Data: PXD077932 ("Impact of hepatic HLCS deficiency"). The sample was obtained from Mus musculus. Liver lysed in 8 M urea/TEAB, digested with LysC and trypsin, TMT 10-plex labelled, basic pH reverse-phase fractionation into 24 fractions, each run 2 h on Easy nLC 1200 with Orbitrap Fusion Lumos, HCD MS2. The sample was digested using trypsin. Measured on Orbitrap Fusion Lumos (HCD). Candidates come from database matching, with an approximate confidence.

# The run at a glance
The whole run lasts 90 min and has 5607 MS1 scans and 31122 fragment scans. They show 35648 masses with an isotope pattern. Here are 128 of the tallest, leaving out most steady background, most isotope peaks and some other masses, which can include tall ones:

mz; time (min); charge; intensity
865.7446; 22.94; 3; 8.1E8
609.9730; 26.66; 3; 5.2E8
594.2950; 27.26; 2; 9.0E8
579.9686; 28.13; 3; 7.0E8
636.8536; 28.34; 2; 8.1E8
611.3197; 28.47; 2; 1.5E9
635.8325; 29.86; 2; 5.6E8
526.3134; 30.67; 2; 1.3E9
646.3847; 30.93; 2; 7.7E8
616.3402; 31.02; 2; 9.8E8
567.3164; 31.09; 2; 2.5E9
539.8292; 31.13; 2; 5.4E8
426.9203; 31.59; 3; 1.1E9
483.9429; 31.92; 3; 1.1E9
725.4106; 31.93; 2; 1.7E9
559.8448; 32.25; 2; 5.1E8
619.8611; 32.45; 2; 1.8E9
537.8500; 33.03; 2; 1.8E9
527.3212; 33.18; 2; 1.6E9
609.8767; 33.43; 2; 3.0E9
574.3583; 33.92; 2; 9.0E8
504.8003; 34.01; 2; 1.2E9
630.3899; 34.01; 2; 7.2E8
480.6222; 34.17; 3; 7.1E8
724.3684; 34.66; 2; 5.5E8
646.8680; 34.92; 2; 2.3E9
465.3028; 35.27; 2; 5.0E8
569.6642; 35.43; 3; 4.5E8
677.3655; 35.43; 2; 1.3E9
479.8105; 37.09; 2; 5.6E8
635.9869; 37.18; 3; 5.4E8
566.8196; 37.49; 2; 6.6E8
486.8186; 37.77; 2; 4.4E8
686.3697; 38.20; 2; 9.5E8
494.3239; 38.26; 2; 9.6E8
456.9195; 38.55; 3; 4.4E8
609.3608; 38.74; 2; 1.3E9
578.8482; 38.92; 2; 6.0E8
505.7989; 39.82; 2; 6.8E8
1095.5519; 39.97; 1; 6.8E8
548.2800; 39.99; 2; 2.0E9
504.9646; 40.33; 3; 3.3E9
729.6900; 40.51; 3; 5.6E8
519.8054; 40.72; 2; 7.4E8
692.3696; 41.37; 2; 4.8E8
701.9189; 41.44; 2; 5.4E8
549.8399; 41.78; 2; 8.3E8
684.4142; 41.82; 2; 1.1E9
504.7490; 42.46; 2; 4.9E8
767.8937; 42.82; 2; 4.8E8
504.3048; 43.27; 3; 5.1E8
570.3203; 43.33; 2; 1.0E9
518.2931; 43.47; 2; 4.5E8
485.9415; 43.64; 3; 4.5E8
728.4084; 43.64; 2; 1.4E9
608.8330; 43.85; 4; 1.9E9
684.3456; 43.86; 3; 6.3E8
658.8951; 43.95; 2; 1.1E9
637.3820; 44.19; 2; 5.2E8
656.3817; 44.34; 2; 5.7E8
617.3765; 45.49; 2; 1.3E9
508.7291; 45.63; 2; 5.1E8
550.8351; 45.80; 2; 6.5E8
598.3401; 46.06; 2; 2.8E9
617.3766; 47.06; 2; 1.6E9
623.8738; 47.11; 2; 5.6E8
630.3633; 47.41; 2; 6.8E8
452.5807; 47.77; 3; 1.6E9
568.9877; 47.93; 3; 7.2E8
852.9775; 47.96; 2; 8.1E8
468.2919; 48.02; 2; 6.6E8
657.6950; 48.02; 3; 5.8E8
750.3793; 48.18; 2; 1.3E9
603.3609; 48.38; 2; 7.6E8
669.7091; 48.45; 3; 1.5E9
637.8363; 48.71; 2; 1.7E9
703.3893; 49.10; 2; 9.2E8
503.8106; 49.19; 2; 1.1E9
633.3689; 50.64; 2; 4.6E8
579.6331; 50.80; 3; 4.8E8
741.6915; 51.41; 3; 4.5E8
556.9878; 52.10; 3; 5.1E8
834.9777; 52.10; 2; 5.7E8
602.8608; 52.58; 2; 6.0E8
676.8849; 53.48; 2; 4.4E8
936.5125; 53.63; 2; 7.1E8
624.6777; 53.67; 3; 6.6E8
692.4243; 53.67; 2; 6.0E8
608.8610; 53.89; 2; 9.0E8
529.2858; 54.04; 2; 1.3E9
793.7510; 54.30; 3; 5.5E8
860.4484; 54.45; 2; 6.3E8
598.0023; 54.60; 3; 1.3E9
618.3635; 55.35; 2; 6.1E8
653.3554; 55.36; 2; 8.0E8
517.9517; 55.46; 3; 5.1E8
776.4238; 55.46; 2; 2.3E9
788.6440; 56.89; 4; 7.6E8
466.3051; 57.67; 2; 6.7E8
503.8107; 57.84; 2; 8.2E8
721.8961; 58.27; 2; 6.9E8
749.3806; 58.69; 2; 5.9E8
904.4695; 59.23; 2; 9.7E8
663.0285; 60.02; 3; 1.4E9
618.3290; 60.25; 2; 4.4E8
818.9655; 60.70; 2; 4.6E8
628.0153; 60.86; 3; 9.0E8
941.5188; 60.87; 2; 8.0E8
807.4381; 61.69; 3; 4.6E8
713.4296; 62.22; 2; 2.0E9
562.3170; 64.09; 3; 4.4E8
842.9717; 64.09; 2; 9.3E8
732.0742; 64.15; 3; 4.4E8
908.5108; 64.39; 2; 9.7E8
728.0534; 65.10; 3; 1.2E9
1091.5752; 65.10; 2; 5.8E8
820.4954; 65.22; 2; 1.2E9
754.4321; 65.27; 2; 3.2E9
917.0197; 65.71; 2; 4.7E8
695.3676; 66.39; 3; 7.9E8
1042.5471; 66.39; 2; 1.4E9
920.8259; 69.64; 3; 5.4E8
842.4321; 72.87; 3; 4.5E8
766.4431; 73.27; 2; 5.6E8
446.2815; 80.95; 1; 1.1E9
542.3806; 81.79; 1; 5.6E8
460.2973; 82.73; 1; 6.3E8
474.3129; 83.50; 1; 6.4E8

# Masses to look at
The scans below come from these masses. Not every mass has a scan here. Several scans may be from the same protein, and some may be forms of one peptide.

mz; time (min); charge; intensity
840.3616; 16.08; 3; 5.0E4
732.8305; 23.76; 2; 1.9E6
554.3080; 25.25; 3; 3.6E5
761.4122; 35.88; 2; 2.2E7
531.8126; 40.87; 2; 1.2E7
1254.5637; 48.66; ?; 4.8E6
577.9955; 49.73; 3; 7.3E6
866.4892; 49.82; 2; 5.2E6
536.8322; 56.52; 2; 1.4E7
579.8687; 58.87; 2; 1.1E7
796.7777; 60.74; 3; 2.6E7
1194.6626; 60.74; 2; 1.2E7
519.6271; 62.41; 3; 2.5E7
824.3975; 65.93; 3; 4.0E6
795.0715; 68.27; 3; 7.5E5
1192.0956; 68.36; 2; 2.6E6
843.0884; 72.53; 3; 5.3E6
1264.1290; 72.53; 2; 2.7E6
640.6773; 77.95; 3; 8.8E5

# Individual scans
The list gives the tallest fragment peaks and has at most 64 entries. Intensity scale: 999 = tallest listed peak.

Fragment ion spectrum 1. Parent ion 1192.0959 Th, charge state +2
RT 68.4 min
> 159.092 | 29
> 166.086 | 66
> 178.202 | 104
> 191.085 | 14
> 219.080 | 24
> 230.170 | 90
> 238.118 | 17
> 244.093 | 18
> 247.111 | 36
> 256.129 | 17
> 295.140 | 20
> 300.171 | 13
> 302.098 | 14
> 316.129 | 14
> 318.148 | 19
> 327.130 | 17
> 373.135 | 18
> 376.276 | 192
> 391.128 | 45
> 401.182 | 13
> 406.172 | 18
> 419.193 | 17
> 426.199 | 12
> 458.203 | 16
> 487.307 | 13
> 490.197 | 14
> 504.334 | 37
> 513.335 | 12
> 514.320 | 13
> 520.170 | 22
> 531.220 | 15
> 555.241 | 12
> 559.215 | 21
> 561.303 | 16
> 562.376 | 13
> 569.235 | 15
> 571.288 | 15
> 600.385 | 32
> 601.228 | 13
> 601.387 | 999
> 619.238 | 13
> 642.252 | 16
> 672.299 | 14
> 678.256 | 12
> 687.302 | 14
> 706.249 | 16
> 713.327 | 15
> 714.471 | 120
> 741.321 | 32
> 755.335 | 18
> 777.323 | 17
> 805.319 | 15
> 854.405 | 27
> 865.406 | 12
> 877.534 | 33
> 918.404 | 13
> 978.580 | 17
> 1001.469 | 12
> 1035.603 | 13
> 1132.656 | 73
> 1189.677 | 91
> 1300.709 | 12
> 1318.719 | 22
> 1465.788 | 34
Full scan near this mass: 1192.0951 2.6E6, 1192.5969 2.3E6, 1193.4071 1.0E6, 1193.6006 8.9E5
Fragment matches: y1 376.276, y2 504.334, y3 601.387, y4 714.471, y5 877.534, y6 978.580, y7 1035.603, y8 1132.656, y9 1189.677, y10 1318.719, y11 1465.788, b2 247.111, b3 318.148, b5 490.197, b6 619.238, b7 805.319, b8 918.404, y2-NH3 487.307, y10-H2O 1300.709, b5-CH4SO 426.199, b6-CH4SO 555.241, b6-H2O 601.228, b7-CH4SO 741.321, b8-CH4SO 854.405, b9-CH4SO 1001.469, a7 777.323, int. M[Oxidation]A-CO 191.085, int. M[Oxidation]A 219.080, int. PGT-H2O 238.118, int. AGD 244.093, int. PGT 256.129, int. WL 300.171, int. GDE 302.098, int. EW 316.129, int. AGDE 373.135, int. M[Oxidation]AGD 391.128, int. PGTY 419.193, imm W 159.092, tag ion 230.170
Peptide: VM[Oxidation]AGDEWLFEGPGTYIPQK[TMT6plex] (99%)

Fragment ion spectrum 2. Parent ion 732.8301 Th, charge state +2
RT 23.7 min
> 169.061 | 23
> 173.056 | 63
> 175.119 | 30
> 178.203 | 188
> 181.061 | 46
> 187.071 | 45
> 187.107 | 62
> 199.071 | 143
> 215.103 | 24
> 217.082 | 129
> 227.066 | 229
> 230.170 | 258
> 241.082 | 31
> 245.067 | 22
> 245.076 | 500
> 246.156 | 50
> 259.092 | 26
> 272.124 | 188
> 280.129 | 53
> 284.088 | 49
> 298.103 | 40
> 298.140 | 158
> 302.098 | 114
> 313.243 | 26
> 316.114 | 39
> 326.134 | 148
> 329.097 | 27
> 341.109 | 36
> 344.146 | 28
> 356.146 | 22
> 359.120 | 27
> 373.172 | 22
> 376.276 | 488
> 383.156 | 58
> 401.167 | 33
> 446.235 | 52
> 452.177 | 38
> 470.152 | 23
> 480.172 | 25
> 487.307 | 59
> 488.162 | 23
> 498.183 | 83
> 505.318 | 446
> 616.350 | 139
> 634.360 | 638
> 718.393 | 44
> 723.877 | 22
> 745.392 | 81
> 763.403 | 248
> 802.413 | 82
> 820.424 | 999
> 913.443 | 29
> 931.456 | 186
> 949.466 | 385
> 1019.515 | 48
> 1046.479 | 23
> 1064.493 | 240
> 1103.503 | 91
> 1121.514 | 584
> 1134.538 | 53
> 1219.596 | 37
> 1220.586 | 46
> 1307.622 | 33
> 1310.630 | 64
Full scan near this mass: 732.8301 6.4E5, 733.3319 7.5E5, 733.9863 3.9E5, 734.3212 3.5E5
Fragment matches: y1 376.276, y2 505.318, y3 634.360, y4 763.403, y5 820.424, y6 949.466, y7 1064.493, y8 1121.514, y9 1220.586, b2 245.076, b3 344.146, b4 401.167, y2-H2O 487.307, y3-H2O 616.350, y4-H2O 745.392, y5-H2O 802.413, y6-H2O 931.456, y7-H2O 1046.479, y8-H2O 1103.503, b2-H2O 227.066, b3-H2O 326.134, b4-H2O 383.156, b5-H2O 498.183, a2 217.082, a4 373.172, int. EG-H2O 169.061, int. GD 173.056, int. EG 187.071, int. DV-CO 187.107, int. DV 215.103, int. EE-H2O 241.082, int. EE 259.092, int. DVG 272.124, int. GDE-H2O 284.088, int. EGE-H2O 298.103, int. GDE 302.098, int. EGE 316.114, int. GDEG 359.120, tag ion 230.170
Peptide: EDVGDEGEEEK[TMT6plex] (99%)

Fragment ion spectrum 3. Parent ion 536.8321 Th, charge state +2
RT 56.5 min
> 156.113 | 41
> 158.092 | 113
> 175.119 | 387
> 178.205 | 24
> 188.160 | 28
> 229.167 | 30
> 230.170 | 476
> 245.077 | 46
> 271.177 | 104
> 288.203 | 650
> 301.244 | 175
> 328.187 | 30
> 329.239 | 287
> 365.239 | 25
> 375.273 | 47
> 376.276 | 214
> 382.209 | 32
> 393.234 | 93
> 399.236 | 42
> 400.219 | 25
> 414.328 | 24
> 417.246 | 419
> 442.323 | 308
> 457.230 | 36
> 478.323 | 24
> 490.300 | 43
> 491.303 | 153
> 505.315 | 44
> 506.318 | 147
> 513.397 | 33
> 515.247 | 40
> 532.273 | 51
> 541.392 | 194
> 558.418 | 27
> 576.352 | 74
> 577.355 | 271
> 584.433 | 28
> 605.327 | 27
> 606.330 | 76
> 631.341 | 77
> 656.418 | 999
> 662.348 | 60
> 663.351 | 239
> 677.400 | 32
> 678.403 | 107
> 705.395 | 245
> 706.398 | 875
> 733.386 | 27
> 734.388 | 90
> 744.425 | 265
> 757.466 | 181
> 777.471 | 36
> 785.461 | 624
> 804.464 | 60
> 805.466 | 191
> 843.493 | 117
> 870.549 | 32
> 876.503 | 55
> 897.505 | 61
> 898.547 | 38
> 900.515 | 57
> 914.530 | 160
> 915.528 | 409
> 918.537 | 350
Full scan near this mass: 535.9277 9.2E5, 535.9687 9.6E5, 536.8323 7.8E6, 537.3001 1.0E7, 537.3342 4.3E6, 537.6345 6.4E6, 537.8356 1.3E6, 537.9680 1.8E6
Fragment matches: y1 175.119, y2 288.203, y3 417.246, y4 532.273, y5 631.341, y6 744.425, b1 329.239, b2 442.323, b3 541.392, b4 656.418, b5 785.461, b6 898.547, y1-NH3 158.092, y2-NH3 271.177, y3-H2O 399.236, y3-NH3 400.219, y4-NH3 515.247, a1 301.244, a2 414.328, a3 513.397, a5 757.466, a6 870.549, int. DE 245.077, int. LVD 328.187, int. LVDE 457.230, tag ion 230.170
Peptide: [TMT6plex]-VLVDELR (99%)
Probable second peptide in the scan: [TMT6plex]-YLAEVAAGDDK[TMT6plex]/3 at m/z 537.30, with y1 376.276, y2 491.303, b2 506.318, b3 577.355, y3 606.330, y4 663.351, b4 706.398, y5 734.388, b5 805.466, b6 876.503

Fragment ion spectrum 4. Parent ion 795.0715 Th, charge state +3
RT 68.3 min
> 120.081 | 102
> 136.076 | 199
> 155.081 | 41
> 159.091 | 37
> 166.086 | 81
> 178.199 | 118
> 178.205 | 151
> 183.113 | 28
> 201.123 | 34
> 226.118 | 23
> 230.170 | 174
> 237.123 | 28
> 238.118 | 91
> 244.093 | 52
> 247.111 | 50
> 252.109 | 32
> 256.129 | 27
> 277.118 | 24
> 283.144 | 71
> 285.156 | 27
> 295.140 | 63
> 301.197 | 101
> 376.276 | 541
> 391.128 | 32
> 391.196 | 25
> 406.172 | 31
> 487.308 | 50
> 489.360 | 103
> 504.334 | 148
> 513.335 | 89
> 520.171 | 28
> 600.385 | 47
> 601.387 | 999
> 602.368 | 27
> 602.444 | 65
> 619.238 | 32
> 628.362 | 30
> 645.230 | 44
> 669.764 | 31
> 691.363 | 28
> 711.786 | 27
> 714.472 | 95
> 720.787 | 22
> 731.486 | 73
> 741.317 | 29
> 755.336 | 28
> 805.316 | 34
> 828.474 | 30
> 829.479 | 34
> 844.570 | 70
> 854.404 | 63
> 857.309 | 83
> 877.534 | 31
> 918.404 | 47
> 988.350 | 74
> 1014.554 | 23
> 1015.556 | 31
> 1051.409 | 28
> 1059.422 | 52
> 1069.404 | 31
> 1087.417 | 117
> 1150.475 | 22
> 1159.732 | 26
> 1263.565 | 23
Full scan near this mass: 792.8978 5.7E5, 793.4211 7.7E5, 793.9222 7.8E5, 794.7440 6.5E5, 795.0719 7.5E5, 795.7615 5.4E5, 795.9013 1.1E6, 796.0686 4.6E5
The same neutral mass as scan 1, at another charge and at about the same time. The peaks in common include scan 1's b6, b7, b8, y1, y2, y3, y4 and y5.
Fragment matches: y1 376.276, y2 504.334, y3 601.387, y3²⁺ 301.197, y4 714.472, y5 877.534, b2 247.111, b6 619.238, b7 805.316, b8 918.404, y2-NH3 487.308, b2-CH4SO 183.113, b7-CH4SO 741.317, b8-CH4SO 854.404, int. GP 155.081, int. PQ 226.118, int. PGT-H2O 238.118, int. AGD 244.093, int. PGT 256.129, int. FE 277.118, int. M[Oxidation]AGD 391.128, imm F 120.081, imm Y 136.076, imm W 159.091, tag ion 230.170
Peptide: VM[Oxidation]AGDEWLFEGPGTYIPQK[TMT6plex] (90%)

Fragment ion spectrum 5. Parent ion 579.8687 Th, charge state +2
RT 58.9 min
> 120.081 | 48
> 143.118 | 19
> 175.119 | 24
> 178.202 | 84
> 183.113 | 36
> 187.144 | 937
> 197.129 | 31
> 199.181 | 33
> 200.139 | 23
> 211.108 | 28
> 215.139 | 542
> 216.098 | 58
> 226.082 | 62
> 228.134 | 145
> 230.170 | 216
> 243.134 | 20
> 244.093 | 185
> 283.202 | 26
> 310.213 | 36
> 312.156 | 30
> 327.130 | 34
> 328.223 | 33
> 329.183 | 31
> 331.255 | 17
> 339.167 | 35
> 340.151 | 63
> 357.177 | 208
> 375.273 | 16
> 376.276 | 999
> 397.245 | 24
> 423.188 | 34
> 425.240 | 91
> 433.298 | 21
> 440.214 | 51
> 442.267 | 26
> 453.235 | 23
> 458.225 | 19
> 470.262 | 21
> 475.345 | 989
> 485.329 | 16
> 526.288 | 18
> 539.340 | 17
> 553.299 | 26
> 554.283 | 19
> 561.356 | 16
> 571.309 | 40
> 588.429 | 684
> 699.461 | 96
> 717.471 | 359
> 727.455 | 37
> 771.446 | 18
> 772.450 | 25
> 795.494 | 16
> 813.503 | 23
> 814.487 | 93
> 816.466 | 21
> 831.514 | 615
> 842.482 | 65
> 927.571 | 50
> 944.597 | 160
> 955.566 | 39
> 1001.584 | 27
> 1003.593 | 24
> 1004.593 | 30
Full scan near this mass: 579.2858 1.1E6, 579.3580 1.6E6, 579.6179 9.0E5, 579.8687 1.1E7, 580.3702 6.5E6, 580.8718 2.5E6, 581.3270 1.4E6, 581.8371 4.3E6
Fragment matches: y1 376.276, y2 475.345, y3 588.429, y4 717.471, y5 831.514, y6 944.597, b2 215.139, b3 328.223, b4 442.267, b5 571.309, y4-H2O 699.461, y5-H2O 813.503, y5-NH3 814.487, y6-NH3 927.571, b2-H2O 197.129, b3-H2O 310.213, b4-NH3 425.240, b5-H2O 553.299, b5-NH3 554.283, a2 187.144, int. IN-CO 200.139, int. NE-CO 216.098, int. NE-H2O 226.082, int. IN 228.134, int. EL 243.134, int. NE 244.093, int. INE-H2O 339.167, int. INE 357.177, int. LINE 470.262, tag ion 230.170
Peptide: TLINELVK[TMT6plex] (99%)

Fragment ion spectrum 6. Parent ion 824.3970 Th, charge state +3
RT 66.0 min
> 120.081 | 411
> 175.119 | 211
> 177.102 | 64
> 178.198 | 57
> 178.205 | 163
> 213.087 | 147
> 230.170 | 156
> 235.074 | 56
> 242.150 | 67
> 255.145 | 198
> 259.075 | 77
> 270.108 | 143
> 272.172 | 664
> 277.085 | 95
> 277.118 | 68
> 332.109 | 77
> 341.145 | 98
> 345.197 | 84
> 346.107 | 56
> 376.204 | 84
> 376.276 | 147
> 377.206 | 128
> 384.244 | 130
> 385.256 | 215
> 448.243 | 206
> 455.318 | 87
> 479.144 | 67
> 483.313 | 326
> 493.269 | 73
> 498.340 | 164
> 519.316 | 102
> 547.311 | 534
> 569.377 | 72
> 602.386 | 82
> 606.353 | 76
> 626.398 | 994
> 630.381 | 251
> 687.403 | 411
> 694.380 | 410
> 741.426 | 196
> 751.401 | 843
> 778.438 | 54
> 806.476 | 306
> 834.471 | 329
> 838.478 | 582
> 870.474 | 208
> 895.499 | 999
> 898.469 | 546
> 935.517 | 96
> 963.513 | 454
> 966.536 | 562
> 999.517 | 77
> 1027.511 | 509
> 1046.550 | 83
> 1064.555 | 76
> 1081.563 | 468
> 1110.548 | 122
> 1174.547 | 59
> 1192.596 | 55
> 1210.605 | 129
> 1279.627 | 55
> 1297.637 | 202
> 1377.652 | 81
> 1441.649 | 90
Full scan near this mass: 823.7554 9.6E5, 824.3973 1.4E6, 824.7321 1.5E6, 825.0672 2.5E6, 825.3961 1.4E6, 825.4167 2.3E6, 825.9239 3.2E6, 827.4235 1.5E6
Fragment matches: y1 175.119, y2 272.172, y3 385.256, y4 498.340, y5 569.377, y6 626.398, y7 741.426, y8 838.478, y9 895.499, y10 966.536, y11 1081.563, y12 1210.605, y13 1297.637, b1 377.206, b2 448.243, b3 547.311, b4 694.380, b5 751.401, b6 898.469, b7 1027.511, b8 1174.547, y2-NH3 255.145, y12-H2O 1192.596, y13-H2O 1279.627, b2-CH4SO 384.244, b3-CH4SO 483.313, b4-CH4SO 630.381, b5-CH4SO 687.403, b6-CH4SO 834.471, b7-CH4SO 963.513, b8-CH4SO 1110.548, b11-CH4SO 1441.649, a3 519.316, a6 870.474, a7 999.517, int. PD 213.087, int. M[Oxidation]S 235.074, int. GAL 242.150, int. EM[Oxidation]-H2O 259.075, int. GPD 270.108, int. EM[Oxidation] 277.085, int. FE 277.118, int. SED 332.109, int. DAGP 341.145, int. M[Oxidation]SED 479.144, imm F 120.081, tag ion 230.170
Peptide: [TMT6plex]-M[Oxidation]AVFGFEM[Oxidation]SEDAGPDGALLPR (99%)

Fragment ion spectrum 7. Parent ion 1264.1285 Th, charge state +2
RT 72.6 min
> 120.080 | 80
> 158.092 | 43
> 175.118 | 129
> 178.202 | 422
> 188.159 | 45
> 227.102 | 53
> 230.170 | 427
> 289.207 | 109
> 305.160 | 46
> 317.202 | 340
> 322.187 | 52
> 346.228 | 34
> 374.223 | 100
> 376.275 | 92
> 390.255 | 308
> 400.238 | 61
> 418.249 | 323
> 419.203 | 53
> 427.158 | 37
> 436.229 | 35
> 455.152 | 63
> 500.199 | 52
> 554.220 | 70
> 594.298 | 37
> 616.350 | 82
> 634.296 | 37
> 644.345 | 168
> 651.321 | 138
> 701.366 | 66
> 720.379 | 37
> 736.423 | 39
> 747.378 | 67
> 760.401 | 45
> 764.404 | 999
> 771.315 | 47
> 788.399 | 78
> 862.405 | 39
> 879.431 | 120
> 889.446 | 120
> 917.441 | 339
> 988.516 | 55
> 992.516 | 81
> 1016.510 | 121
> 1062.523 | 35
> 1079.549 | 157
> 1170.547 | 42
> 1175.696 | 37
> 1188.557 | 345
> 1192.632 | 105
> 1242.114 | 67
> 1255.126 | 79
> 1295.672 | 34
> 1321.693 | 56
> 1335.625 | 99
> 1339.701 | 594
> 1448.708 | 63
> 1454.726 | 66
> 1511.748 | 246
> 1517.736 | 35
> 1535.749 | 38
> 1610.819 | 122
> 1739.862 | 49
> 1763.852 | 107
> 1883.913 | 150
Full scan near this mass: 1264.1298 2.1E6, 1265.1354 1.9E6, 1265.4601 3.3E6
Fragment matches: y1 175.118, y2 322.187, y3 436.229, y5 594.298, y6 651.321, y7 764.404, y8 879.431, y9 992.516, y10 1079.549, y11 1192.632, y12 1339.701, y13 1454.726, y14 1511.748, y15 1610.819, y16 1739.862, y18 1883.913, b1 317.202, b2 418.249, b4 644.345, b5 701.366, b6 788.399, b7 917.441, b8 1016.510, b10 1188.557, b11 1335.625, b12 1448.708, b13 1535.749, b15 1763.852, y1-NH3 158.092, y2-NH3 305.160, y3-NH3 419.203, y6-NH3 634.296, y7-NH3 747.378, y8-NH3 862.405, y10-NH3 1062.523, y12-H2O 1321.693, b2-H2O 400.238, b10-H2O 1170.547, b13-H2O 1517.736, a1 289.207, a2 390.255, a4 616.350, a6 760.401, a7 889.446, a8 988.516, precursor-H2O²⁺ 1255.126, int. PE 227.102, int. PEGSE 500.199, imm F 120.080, tag ion 230.170
Peptide: [TMT6plex]-STPEGSEVGDFLSLDLGGTNFR (99%)

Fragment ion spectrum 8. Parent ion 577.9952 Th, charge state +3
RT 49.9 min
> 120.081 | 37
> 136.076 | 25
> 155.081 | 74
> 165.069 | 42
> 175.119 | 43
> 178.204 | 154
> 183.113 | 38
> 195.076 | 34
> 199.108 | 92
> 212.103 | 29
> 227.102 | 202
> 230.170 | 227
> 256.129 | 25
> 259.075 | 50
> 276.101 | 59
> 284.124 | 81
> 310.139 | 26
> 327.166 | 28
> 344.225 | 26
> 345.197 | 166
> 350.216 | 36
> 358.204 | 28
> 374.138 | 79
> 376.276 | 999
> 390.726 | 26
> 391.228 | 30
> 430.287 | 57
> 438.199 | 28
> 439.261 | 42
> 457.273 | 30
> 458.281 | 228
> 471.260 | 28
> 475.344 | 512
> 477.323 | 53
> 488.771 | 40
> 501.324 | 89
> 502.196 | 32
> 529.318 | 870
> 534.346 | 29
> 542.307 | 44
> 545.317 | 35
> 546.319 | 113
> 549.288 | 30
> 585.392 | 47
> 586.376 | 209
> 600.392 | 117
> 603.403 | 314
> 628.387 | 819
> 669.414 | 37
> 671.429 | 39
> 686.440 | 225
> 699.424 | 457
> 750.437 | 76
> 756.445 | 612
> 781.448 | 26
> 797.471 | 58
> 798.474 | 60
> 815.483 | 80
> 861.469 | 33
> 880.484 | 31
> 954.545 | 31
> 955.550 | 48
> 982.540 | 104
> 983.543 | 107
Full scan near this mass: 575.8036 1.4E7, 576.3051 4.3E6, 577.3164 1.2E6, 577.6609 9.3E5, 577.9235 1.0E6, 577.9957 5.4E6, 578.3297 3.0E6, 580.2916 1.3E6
Fragment matches: y1 376.276, y2 475.344, y3 603.403, y4 750.437, y6²⁺ 488.771, b1 345.197, b2 458.281, b3 529.318, b4 628.387, b5 699.424, b6 756.445, b8 982.540, y3-H2O 585.392, y3-NH3 586.376, y4-CH4SO 686.440, y5-CH4SO 815.483, y5-H2O 861.469, a2 430.287, a3 501.324, a4 600.392, a5 671.429, a8 954.545, int. GP 155.081, int. PE-CO 199.108, int. PE 227.102, int. M[Oxidation]Q 276.101, int. GPE 284.124, int. PEM[Oxidation] 374.138, int. PEM[Oxidation]Q 502.196, tag ion 230.170, b8 isotope 983.543
Peptide: [TMT6plex]-DLAVAGPEM[Oxidation]QVK[TMT6plex] (99%)

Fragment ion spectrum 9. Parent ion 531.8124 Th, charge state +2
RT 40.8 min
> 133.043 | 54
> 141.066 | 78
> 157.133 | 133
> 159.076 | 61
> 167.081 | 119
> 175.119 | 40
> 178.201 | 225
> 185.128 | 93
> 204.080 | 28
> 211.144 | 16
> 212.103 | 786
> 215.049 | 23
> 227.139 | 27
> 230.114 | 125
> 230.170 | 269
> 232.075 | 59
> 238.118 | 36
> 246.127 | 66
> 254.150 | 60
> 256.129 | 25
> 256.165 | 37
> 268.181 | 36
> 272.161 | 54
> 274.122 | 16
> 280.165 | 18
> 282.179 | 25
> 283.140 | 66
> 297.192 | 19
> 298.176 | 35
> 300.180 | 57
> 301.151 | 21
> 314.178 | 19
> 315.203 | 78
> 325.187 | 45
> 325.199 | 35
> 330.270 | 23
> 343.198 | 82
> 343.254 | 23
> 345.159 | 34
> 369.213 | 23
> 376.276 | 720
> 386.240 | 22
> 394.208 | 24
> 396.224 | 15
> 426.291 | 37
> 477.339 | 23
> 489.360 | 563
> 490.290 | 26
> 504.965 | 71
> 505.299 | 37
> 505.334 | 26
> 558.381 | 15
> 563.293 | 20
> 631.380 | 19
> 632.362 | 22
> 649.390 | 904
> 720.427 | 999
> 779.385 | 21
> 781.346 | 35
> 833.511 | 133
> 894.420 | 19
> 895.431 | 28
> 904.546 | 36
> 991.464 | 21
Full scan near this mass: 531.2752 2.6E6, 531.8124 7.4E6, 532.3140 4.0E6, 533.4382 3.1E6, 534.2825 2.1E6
Fragment matches: y1 376.276, y2 489.360, y3 649.390, y4 720.427, y5 833.511, y6 904.546, b2 159.076, b3 230.114, b4 343.198, y3-H2O 631.380, y3-NH3 632.362, b2-H2O 141.066, b3-H2O 212.103, b4-H2O 325.187, b5-H2O 396.224, a4 315.203, int. AL-CO 157.133, int. AL 185.128, int. AC[Carbamidomethyl]-CO 204.080, int. AC[Carbamidomethyl] 232.075, int. C[Carbamidomethyl]L-CO 246.127, int. SAL-H2O 254.150, int. ALA 256.165, int. SAL 272.161, int. C[Carbamidomethyl]L 274.122, int. LAC[Carbamidomethyl] 345.159, imm C(cam) 133.043, tag ion 230.170
Peptide: ASALAC[Carbamidomethyl]LK[TMT6plex] (99%)

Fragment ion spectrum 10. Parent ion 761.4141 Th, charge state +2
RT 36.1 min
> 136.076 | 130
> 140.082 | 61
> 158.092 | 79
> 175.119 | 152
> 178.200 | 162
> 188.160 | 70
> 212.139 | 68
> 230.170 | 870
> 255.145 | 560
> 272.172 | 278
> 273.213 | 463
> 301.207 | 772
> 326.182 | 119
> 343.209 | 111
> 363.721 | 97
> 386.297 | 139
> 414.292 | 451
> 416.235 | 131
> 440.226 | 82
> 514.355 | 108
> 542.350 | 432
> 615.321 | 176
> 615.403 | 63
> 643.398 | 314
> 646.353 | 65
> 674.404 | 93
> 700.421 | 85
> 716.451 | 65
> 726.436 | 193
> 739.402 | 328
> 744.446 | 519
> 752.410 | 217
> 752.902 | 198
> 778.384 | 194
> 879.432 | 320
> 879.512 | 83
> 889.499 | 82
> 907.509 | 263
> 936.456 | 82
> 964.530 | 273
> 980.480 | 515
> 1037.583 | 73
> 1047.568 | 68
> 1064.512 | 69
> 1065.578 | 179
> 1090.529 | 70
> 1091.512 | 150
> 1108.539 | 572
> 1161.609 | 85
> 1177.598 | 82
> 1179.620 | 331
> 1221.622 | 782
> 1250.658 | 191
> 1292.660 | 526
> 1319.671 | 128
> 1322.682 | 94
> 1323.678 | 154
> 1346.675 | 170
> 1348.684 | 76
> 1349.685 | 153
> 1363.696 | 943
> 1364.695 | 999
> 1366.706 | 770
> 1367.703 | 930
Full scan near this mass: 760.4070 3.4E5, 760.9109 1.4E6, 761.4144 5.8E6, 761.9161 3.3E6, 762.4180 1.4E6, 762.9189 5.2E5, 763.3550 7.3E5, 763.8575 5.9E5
Fragment matches: y1 175.119, y2 272.172, y3 343.209, y6 615.321, y7 778.384, y8 879.432, y9 980.480, y10 1108.539, y11 1221.622, b1 301.207, b2 414.292, b3 542.350, b4 643.398, b5 744.446, b6 907.509, b7 964.530, b8 1065.578, b9 1179.620, b10 1250.658, y1-NH3 158.092, y2-NH3 255.145, y3-NH3 326.182, y10-H2O 1090.529, y10-NH3 1091.512, b5-H2O 726.436, b6-H2O 889.499, b8-H2O 1047.568, b9-H2O 1161.609, a1 273.213, a2 386.297, a3 514.355, a4 615.403, a5 716.451, a6 879.512, a8 1037.583, precursor-H2O²⁺ 752.410, precursor-NH3²⁺ 752.902, imm Y 136.076, tag ion 230.170
Peptide: [TMT6plex]-ALQTTYGTNAPR (99%)

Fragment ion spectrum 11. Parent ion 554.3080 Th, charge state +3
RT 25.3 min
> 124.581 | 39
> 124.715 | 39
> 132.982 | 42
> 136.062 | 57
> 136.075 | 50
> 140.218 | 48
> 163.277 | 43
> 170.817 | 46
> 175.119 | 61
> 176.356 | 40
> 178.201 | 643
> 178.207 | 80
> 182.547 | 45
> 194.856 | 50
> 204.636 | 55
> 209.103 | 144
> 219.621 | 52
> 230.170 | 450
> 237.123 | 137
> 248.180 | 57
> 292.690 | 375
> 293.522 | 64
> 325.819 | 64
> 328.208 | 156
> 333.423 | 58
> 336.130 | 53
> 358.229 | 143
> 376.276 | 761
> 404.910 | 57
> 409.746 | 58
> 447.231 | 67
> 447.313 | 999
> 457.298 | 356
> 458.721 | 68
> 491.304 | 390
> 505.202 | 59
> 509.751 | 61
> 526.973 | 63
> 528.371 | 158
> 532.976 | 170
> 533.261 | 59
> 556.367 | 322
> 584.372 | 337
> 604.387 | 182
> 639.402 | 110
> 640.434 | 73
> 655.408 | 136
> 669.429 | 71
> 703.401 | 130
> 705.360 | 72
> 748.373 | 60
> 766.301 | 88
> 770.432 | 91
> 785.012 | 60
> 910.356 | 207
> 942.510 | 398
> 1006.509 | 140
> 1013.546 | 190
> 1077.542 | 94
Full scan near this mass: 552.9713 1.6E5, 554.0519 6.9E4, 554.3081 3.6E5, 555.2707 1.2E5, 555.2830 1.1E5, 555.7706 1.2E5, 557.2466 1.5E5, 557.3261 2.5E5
Fragment matches: y1 376.276, y2 447.313, y3 584.372, y3²⁺ 292.690, y4 655.408, y4²⁺ 328.208, y5 770.432, b1 358.229, b2 457.298, b3 556.367, b4 703.401, b7 1006.509, b8 1077.542, b4-CH4SO 639.402, b7-CH4SO 942.510, b8-CH4SO 1013.546, a3 528.371, precursor-CH4SO³⁺ 532.976, int. AH 209.103, tag ion 230.170
Peptide: [TMT6plex]-QVVM[Oxidation]STDAHAK[TMT6plex] (99%)

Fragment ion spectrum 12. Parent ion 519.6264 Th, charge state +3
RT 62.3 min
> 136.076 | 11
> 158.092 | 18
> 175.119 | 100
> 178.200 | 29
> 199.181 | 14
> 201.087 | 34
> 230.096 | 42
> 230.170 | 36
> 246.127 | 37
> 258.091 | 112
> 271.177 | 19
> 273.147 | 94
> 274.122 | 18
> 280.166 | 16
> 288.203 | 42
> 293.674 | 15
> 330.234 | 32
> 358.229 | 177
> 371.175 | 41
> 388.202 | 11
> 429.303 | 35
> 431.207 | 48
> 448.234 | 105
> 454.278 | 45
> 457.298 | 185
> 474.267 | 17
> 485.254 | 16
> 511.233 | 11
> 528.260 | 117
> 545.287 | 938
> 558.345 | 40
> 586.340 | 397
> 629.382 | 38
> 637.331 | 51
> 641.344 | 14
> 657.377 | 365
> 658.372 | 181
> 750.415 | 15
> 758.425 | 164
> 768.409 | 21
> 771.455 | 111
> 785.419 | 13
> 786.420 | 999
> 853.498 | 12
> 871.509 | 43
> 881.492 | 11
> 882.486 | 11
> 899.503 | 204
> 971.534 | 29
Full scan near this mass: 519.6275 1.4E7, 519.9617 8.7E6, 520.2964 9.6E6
Fragment matches: y1 175.119, y2 288.203, y3 448.234, y4 545.287, y4²⁺ 273.147, y5 658.372, y6 771.455, y8 971.534, b1 358.229, b2 457.298, b3 586.340, b4 657.377, b5 786.420, b6 899.503, y1-NH3 158.092, y2-NH3 271.177, y3-NH3 431.207, y4-NH3 528.260, y5-NH3 641.344, b5-H2O 768.409, b6-H2O 881.492, a1 330.234, a2 429.303, a3 558.345, a4 629.382, a5 758.425, a6 871.509, int. EA 201.087, int. PC[Carbamidomethyl]-CO 230.096, int. C[Carbamidomethyl]L-CO 246.127, int. PC[Carbamidomethyl] 258.091, int. C[Carbamidomethyl]L 274.122, int. LPC[Carbamidomethyl] 371.175, tag ion 230.170
Peptide: [TMT6plex]-QVEAELLPC[Carbamidomethyl]LR (99%)

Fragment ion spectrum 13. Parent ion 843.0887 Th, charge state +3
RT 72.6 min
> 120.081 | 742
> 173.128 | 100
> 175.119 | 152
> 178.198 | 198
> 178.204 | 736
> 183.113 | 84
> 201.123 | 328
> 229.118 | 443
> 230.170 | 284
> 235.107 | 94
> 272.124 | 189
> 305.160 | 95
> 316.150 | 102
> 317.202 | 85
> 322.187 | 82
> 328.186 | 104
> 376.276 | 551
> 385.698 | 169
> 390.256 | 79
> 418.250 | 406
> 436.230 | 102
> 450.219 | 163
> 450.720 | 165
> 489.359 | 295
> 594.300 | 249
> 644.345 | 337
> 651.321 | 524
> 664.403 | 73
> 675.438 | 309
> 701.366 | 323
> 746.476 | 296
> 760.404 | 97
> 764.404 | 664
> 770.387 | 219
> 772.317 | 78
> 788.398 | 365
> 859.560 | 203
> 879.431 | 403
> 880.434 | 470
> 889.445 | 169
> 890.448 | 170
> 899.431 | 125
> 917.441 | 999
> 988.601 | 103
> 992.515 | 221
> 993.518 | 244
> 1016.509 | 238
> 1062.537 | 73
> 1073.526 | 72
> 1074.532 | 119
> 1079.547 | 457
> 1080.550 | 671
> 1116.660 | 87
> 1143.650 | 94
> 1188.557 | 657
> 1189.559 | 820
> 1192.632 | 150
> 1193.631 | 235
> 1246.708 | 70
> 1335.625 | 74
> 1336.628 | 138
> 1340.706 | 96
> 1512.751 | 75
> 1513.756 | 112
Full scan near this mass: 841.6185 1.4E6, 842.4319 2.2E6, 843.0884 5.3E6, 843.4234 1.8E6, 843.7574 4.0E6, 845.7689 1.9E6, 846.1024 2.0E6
Same neutral mass as scan 7, at another charge and at about the same time. Shared peaks include scan 7's y3, y5, y6, y7, y8, y9, y10 and y11.
Fragment matches: y1 175.119, y2 322.187, y3 436.230, y5 594.300, y6 651.321, y7 764.404, y8 879.431, y9 992.515, y10 1079.547, y11 1192.632, b1 317.202, b2 418.250, b4 644.345, b5 701.366, b6 788.398, b7 917.441, b8 1016.509, b9 1073.526, b10 1188.557, b11 1335.625, y2-NH3 305.160, b6-H2O 770.387, b7-H2O 899.431, a2 390.256, a6 760.404, a7 889.445, int. LS-CO 173.128, int. LS-H2O 183.113, int. LS 201.123, int. EV 229.118, int. VGD 272.124, int. SEV 316.150, imm F 120.081, tag ion 230.170, a7 isotope 890.448, y9 isotope 993.518, b10 isotope 1189.559
Peptide: [TMT6plex]-STPEGSEVGDFLSLDLGGTNFR (99%)

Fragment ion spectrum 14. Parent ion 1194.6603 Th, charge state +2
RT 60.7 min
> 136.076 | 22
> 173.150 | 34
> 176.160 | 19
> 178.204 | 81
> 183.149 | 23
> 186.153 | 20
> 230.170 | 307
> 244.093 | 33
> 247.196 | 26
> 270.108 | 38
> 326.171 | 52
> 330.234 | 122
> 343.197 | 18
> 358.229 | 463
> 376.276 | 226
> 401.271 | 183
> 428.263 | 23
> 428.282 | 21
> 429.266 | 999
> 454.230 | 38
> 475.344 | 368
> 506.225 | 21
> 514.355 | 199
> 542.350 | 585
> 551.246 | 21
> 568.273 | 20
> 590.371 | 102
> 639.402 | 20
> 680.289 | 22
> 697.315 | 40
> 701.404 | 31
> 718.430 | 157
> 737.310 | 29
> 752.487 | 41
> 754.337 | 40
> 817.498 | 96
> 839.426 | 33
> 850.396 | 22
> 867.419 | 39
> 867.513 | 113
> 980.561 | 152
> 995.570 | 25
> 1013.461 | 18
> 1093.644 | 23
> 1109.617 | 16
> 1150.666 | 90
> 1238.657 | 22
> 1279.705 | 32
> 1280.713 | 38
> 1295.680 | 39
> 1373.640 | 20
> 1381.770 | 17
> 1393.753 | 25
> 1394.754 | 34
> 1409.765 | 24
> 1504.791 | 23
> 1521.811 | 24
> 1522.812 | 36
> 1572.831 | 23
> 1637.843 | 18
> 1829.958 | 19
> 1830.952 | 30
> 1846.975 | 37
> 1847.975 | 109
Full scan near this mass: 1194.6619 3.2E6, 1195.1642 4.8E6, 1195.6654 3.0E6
Fragment matches: y1 376.276, y2 475.344, y3 590.371, y4 718.430, y5 817.498, y6 980.561, y7 1093.644, y8 1150.666, y9 1279.705, y10 1393.753, y11 1521.811, y14 1846.975, b1 358.229, b2 429.266, b3 542.350, b4 639.402, b5 752.487, b6 867.513, b7 995.570, b8 1109.617, b9 1238.657, b10 1295.680, y4-NH3 701.404, y11-NH3 1504.791, y14-NH3 1829.958, a1 330.234, a2 401.271, a3 514.355, int. DQ 244.093, int. PLD 326.171, int. PLDQ 454.230, int. YVQD 506.225, int. PLDQN 568.273, int. PLDQNE 697.315, imm Y 136.076, tag ion 230.170, y9 isotope 1280.713, y10 isotope 1394.754, y11 isotope 1522.812, y14-NH3 isotope 1830.952
Peptide: [TMT6plex]-QAIPLDQNEGIYVQDVK[TMT6plex] (99%)

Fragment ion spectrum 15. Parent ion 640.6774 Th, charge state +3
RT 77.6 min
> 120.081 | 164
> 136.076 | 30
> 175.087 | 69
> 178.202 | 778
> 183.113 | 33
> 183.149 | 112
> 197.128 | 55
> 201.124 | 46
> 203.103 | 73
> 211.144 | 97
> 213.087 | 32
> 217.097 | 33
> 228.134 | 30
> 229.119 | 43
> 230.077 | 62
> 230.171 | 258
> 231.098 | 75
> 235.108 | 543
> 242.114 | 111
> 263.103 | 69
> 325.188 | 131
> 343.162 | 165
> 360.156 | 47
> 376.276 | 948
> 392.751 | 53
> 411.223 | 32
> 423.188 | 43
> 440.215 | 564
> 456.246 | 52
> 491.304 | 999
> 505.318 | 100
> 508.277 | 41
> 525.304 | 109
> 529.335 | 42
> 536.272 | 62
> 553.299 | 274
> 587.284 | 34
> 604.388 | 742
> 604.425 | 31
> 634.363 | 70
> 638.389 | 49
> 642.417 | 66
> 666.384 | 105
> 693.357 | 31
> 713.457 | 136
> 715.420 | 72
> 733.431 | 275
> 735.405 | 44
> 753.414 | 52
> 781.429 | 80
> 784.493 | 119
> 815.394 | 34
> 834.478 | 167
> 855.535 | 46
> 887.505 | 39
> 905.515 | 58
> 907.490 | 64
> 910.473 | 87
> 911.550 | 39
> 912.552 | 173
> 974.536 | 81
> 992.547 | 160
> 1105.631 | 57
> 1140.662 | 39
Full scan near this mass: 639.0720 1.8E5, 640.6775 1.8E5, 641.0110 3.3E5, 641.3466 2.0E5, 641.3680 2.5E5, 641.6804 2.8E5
Fragment matches: y1 376.276, y2 491.304, y3 604.388, y4 733.431, y5 834.478, y6 905.515, y7 992.547, y8 1105.631, b2 263.103, b3 360.156, b5 587.284, b7 815.394, y4-H2O 715.420, y6-H2O 887.505, y7-H2O 974.536, b8-H2O 910.473, a2 235.108, int. LS-H2O 183.113, int. PL-CO 183.149, int. LS 201.124, int. TE-CO 203.103, int. PL 211.144, int. TE-H2O 213.087, int. LN 228.134, int. DL 229.119, int. ND 230.077, int. TE 231.098, int. PLN 325.188, int. LND 343.162, int. PLND 440.215, int. LNDL 456.246, int. PLNDL 553.299, int. PLNDLL 666.384, imm F 120.081, tag ion 230.171
Peptide: DFPLNDLLSATELDK[TMT6plex] (99%)

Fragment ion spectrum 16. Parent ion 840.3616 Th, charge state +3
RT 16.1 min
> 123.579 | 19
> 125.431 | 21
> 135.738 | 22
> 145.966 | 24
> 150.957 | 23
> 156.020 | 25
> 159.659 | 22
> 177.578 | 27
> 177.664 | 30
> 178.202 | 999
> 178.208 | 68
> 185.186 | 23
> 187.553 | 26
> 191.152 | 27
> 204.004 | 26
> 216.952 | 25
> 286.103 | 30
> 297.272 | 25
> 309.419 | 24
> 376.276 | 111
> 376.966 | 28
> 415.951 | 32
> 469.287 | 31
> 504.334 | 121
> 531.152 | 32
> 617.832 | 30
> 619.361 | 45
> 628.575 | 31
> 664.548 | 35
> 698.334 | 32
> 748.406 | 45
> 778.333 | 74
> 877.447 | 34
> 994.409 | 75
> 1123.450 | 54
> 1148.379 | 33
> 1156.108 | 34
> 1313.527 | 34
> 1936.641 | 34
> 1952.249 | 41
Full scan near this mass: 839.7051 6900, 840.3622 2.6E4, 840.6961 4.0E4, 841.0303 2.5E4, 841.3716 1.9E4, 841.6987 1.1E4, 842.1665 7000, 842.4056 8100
Fragment matches: y1 376.276, y3 504.334, y4 619.361, y5 748.406, y6 877.447, b8 778.333, b10 994.409, b11 1123.450
Peptide: RSSSGSTDSEESTDSEEEDGAK[TMT6plex] (90%)

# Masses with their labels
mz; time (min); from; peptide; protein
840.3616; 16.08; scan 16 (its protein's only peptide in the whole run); RSSSGSTDSEESTDSEEEDGAK[TMT6plex]; Ppp6r3 (rests on one peptide)
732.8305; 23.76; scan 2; EDVGDEGEEEK[TMT6plex]; Dync1h1
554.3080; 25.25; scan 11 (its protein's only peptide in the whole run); [TMT6plex]-QVVM[Oxidation]STDAHAK[TMT6plex]; Mmrn2 (rests on one peptide)
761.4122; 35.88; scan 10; [TMT6plex]-ALQTTYGTNAPR; Akr7a2
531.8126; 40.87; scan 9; ASALAC[Carbamidomethyl]LK[TMT6plex]; Dlat
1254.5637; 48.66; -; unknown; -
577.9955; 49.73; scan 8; [TMT6plex]-DLAVAGPEM[Oxidation]QVK[TMT6plex]; Mvp
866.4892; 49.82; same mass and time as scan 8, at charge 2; [TMT6plex]-DLAVAGPEM[Oxidation]QVK[TMT6plex]; Mvp
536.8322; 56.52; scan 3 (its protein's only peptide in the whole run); [TMT6plex]-VLVDELR; Nags (rests on one peptide)
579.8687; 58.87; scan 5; TLINELVK[TMT6plex]; Dync1h1
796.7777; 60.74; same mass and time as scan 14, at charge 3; [TMT6plex]-QAIPLDQNEGIYVQDVK[TMT6plex]; Mvp
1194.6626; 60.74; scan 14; [TMT6plex]-QAIPLDQNEGIYVQDVK[TMT6plex]; Mvp
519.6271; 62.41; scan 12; [TMT6plex]-QVEAELLPC[Carbamidomethyl]LR; Akr7a2
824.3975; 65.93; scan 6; [TMT6plex]-M[Oxidation]AVFGFEM[Oxidation]SEDAGPDGALLPR; Mvp
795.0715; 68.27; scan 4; VM[Oxidation]AGDEWLFEGPGTYIPQK[TMT6plex]; Mvp
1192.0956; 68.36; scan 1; VM[Oxidation]AGDEWLFEGPGTYIPQK[TMT6plex]; Mvp
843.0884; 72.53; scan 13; [TMT6plex]-STPEGSEVGDFLSLDLGGTNFR; Gck
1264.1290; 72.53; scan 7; [TMT6plex]-STPEGSEVGDFLSLDLGGTNFR; Gck
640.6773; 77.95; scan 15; DFPLNDLLSATELDK[TMT6plex]; Dync1h1

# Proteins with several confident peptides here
- Scans 1, 4, 6, 8 and 14: 4 peptides of Major vault protein (Mvp, Q9EQK5). These scans cover residues 137-155, 378-394, 601-621 and 809-820 of its 861 residues.
- Scans 2, 5 and 15: 3 peptides of Cytoplasmic dynein 1 heavy chain 1 (Dync1h1, Q9JHU4). These scans cover residues 84-94, 336-350 and 4448-4455 of its 4644 residues.
- Scans 10 and 12: 2 peptides of Aflatoxin B1 aldehyde reductase member 2 (Akr7a2, Q8CG76). These scans cover residues 214-224 and 287-298 of its 367 residues.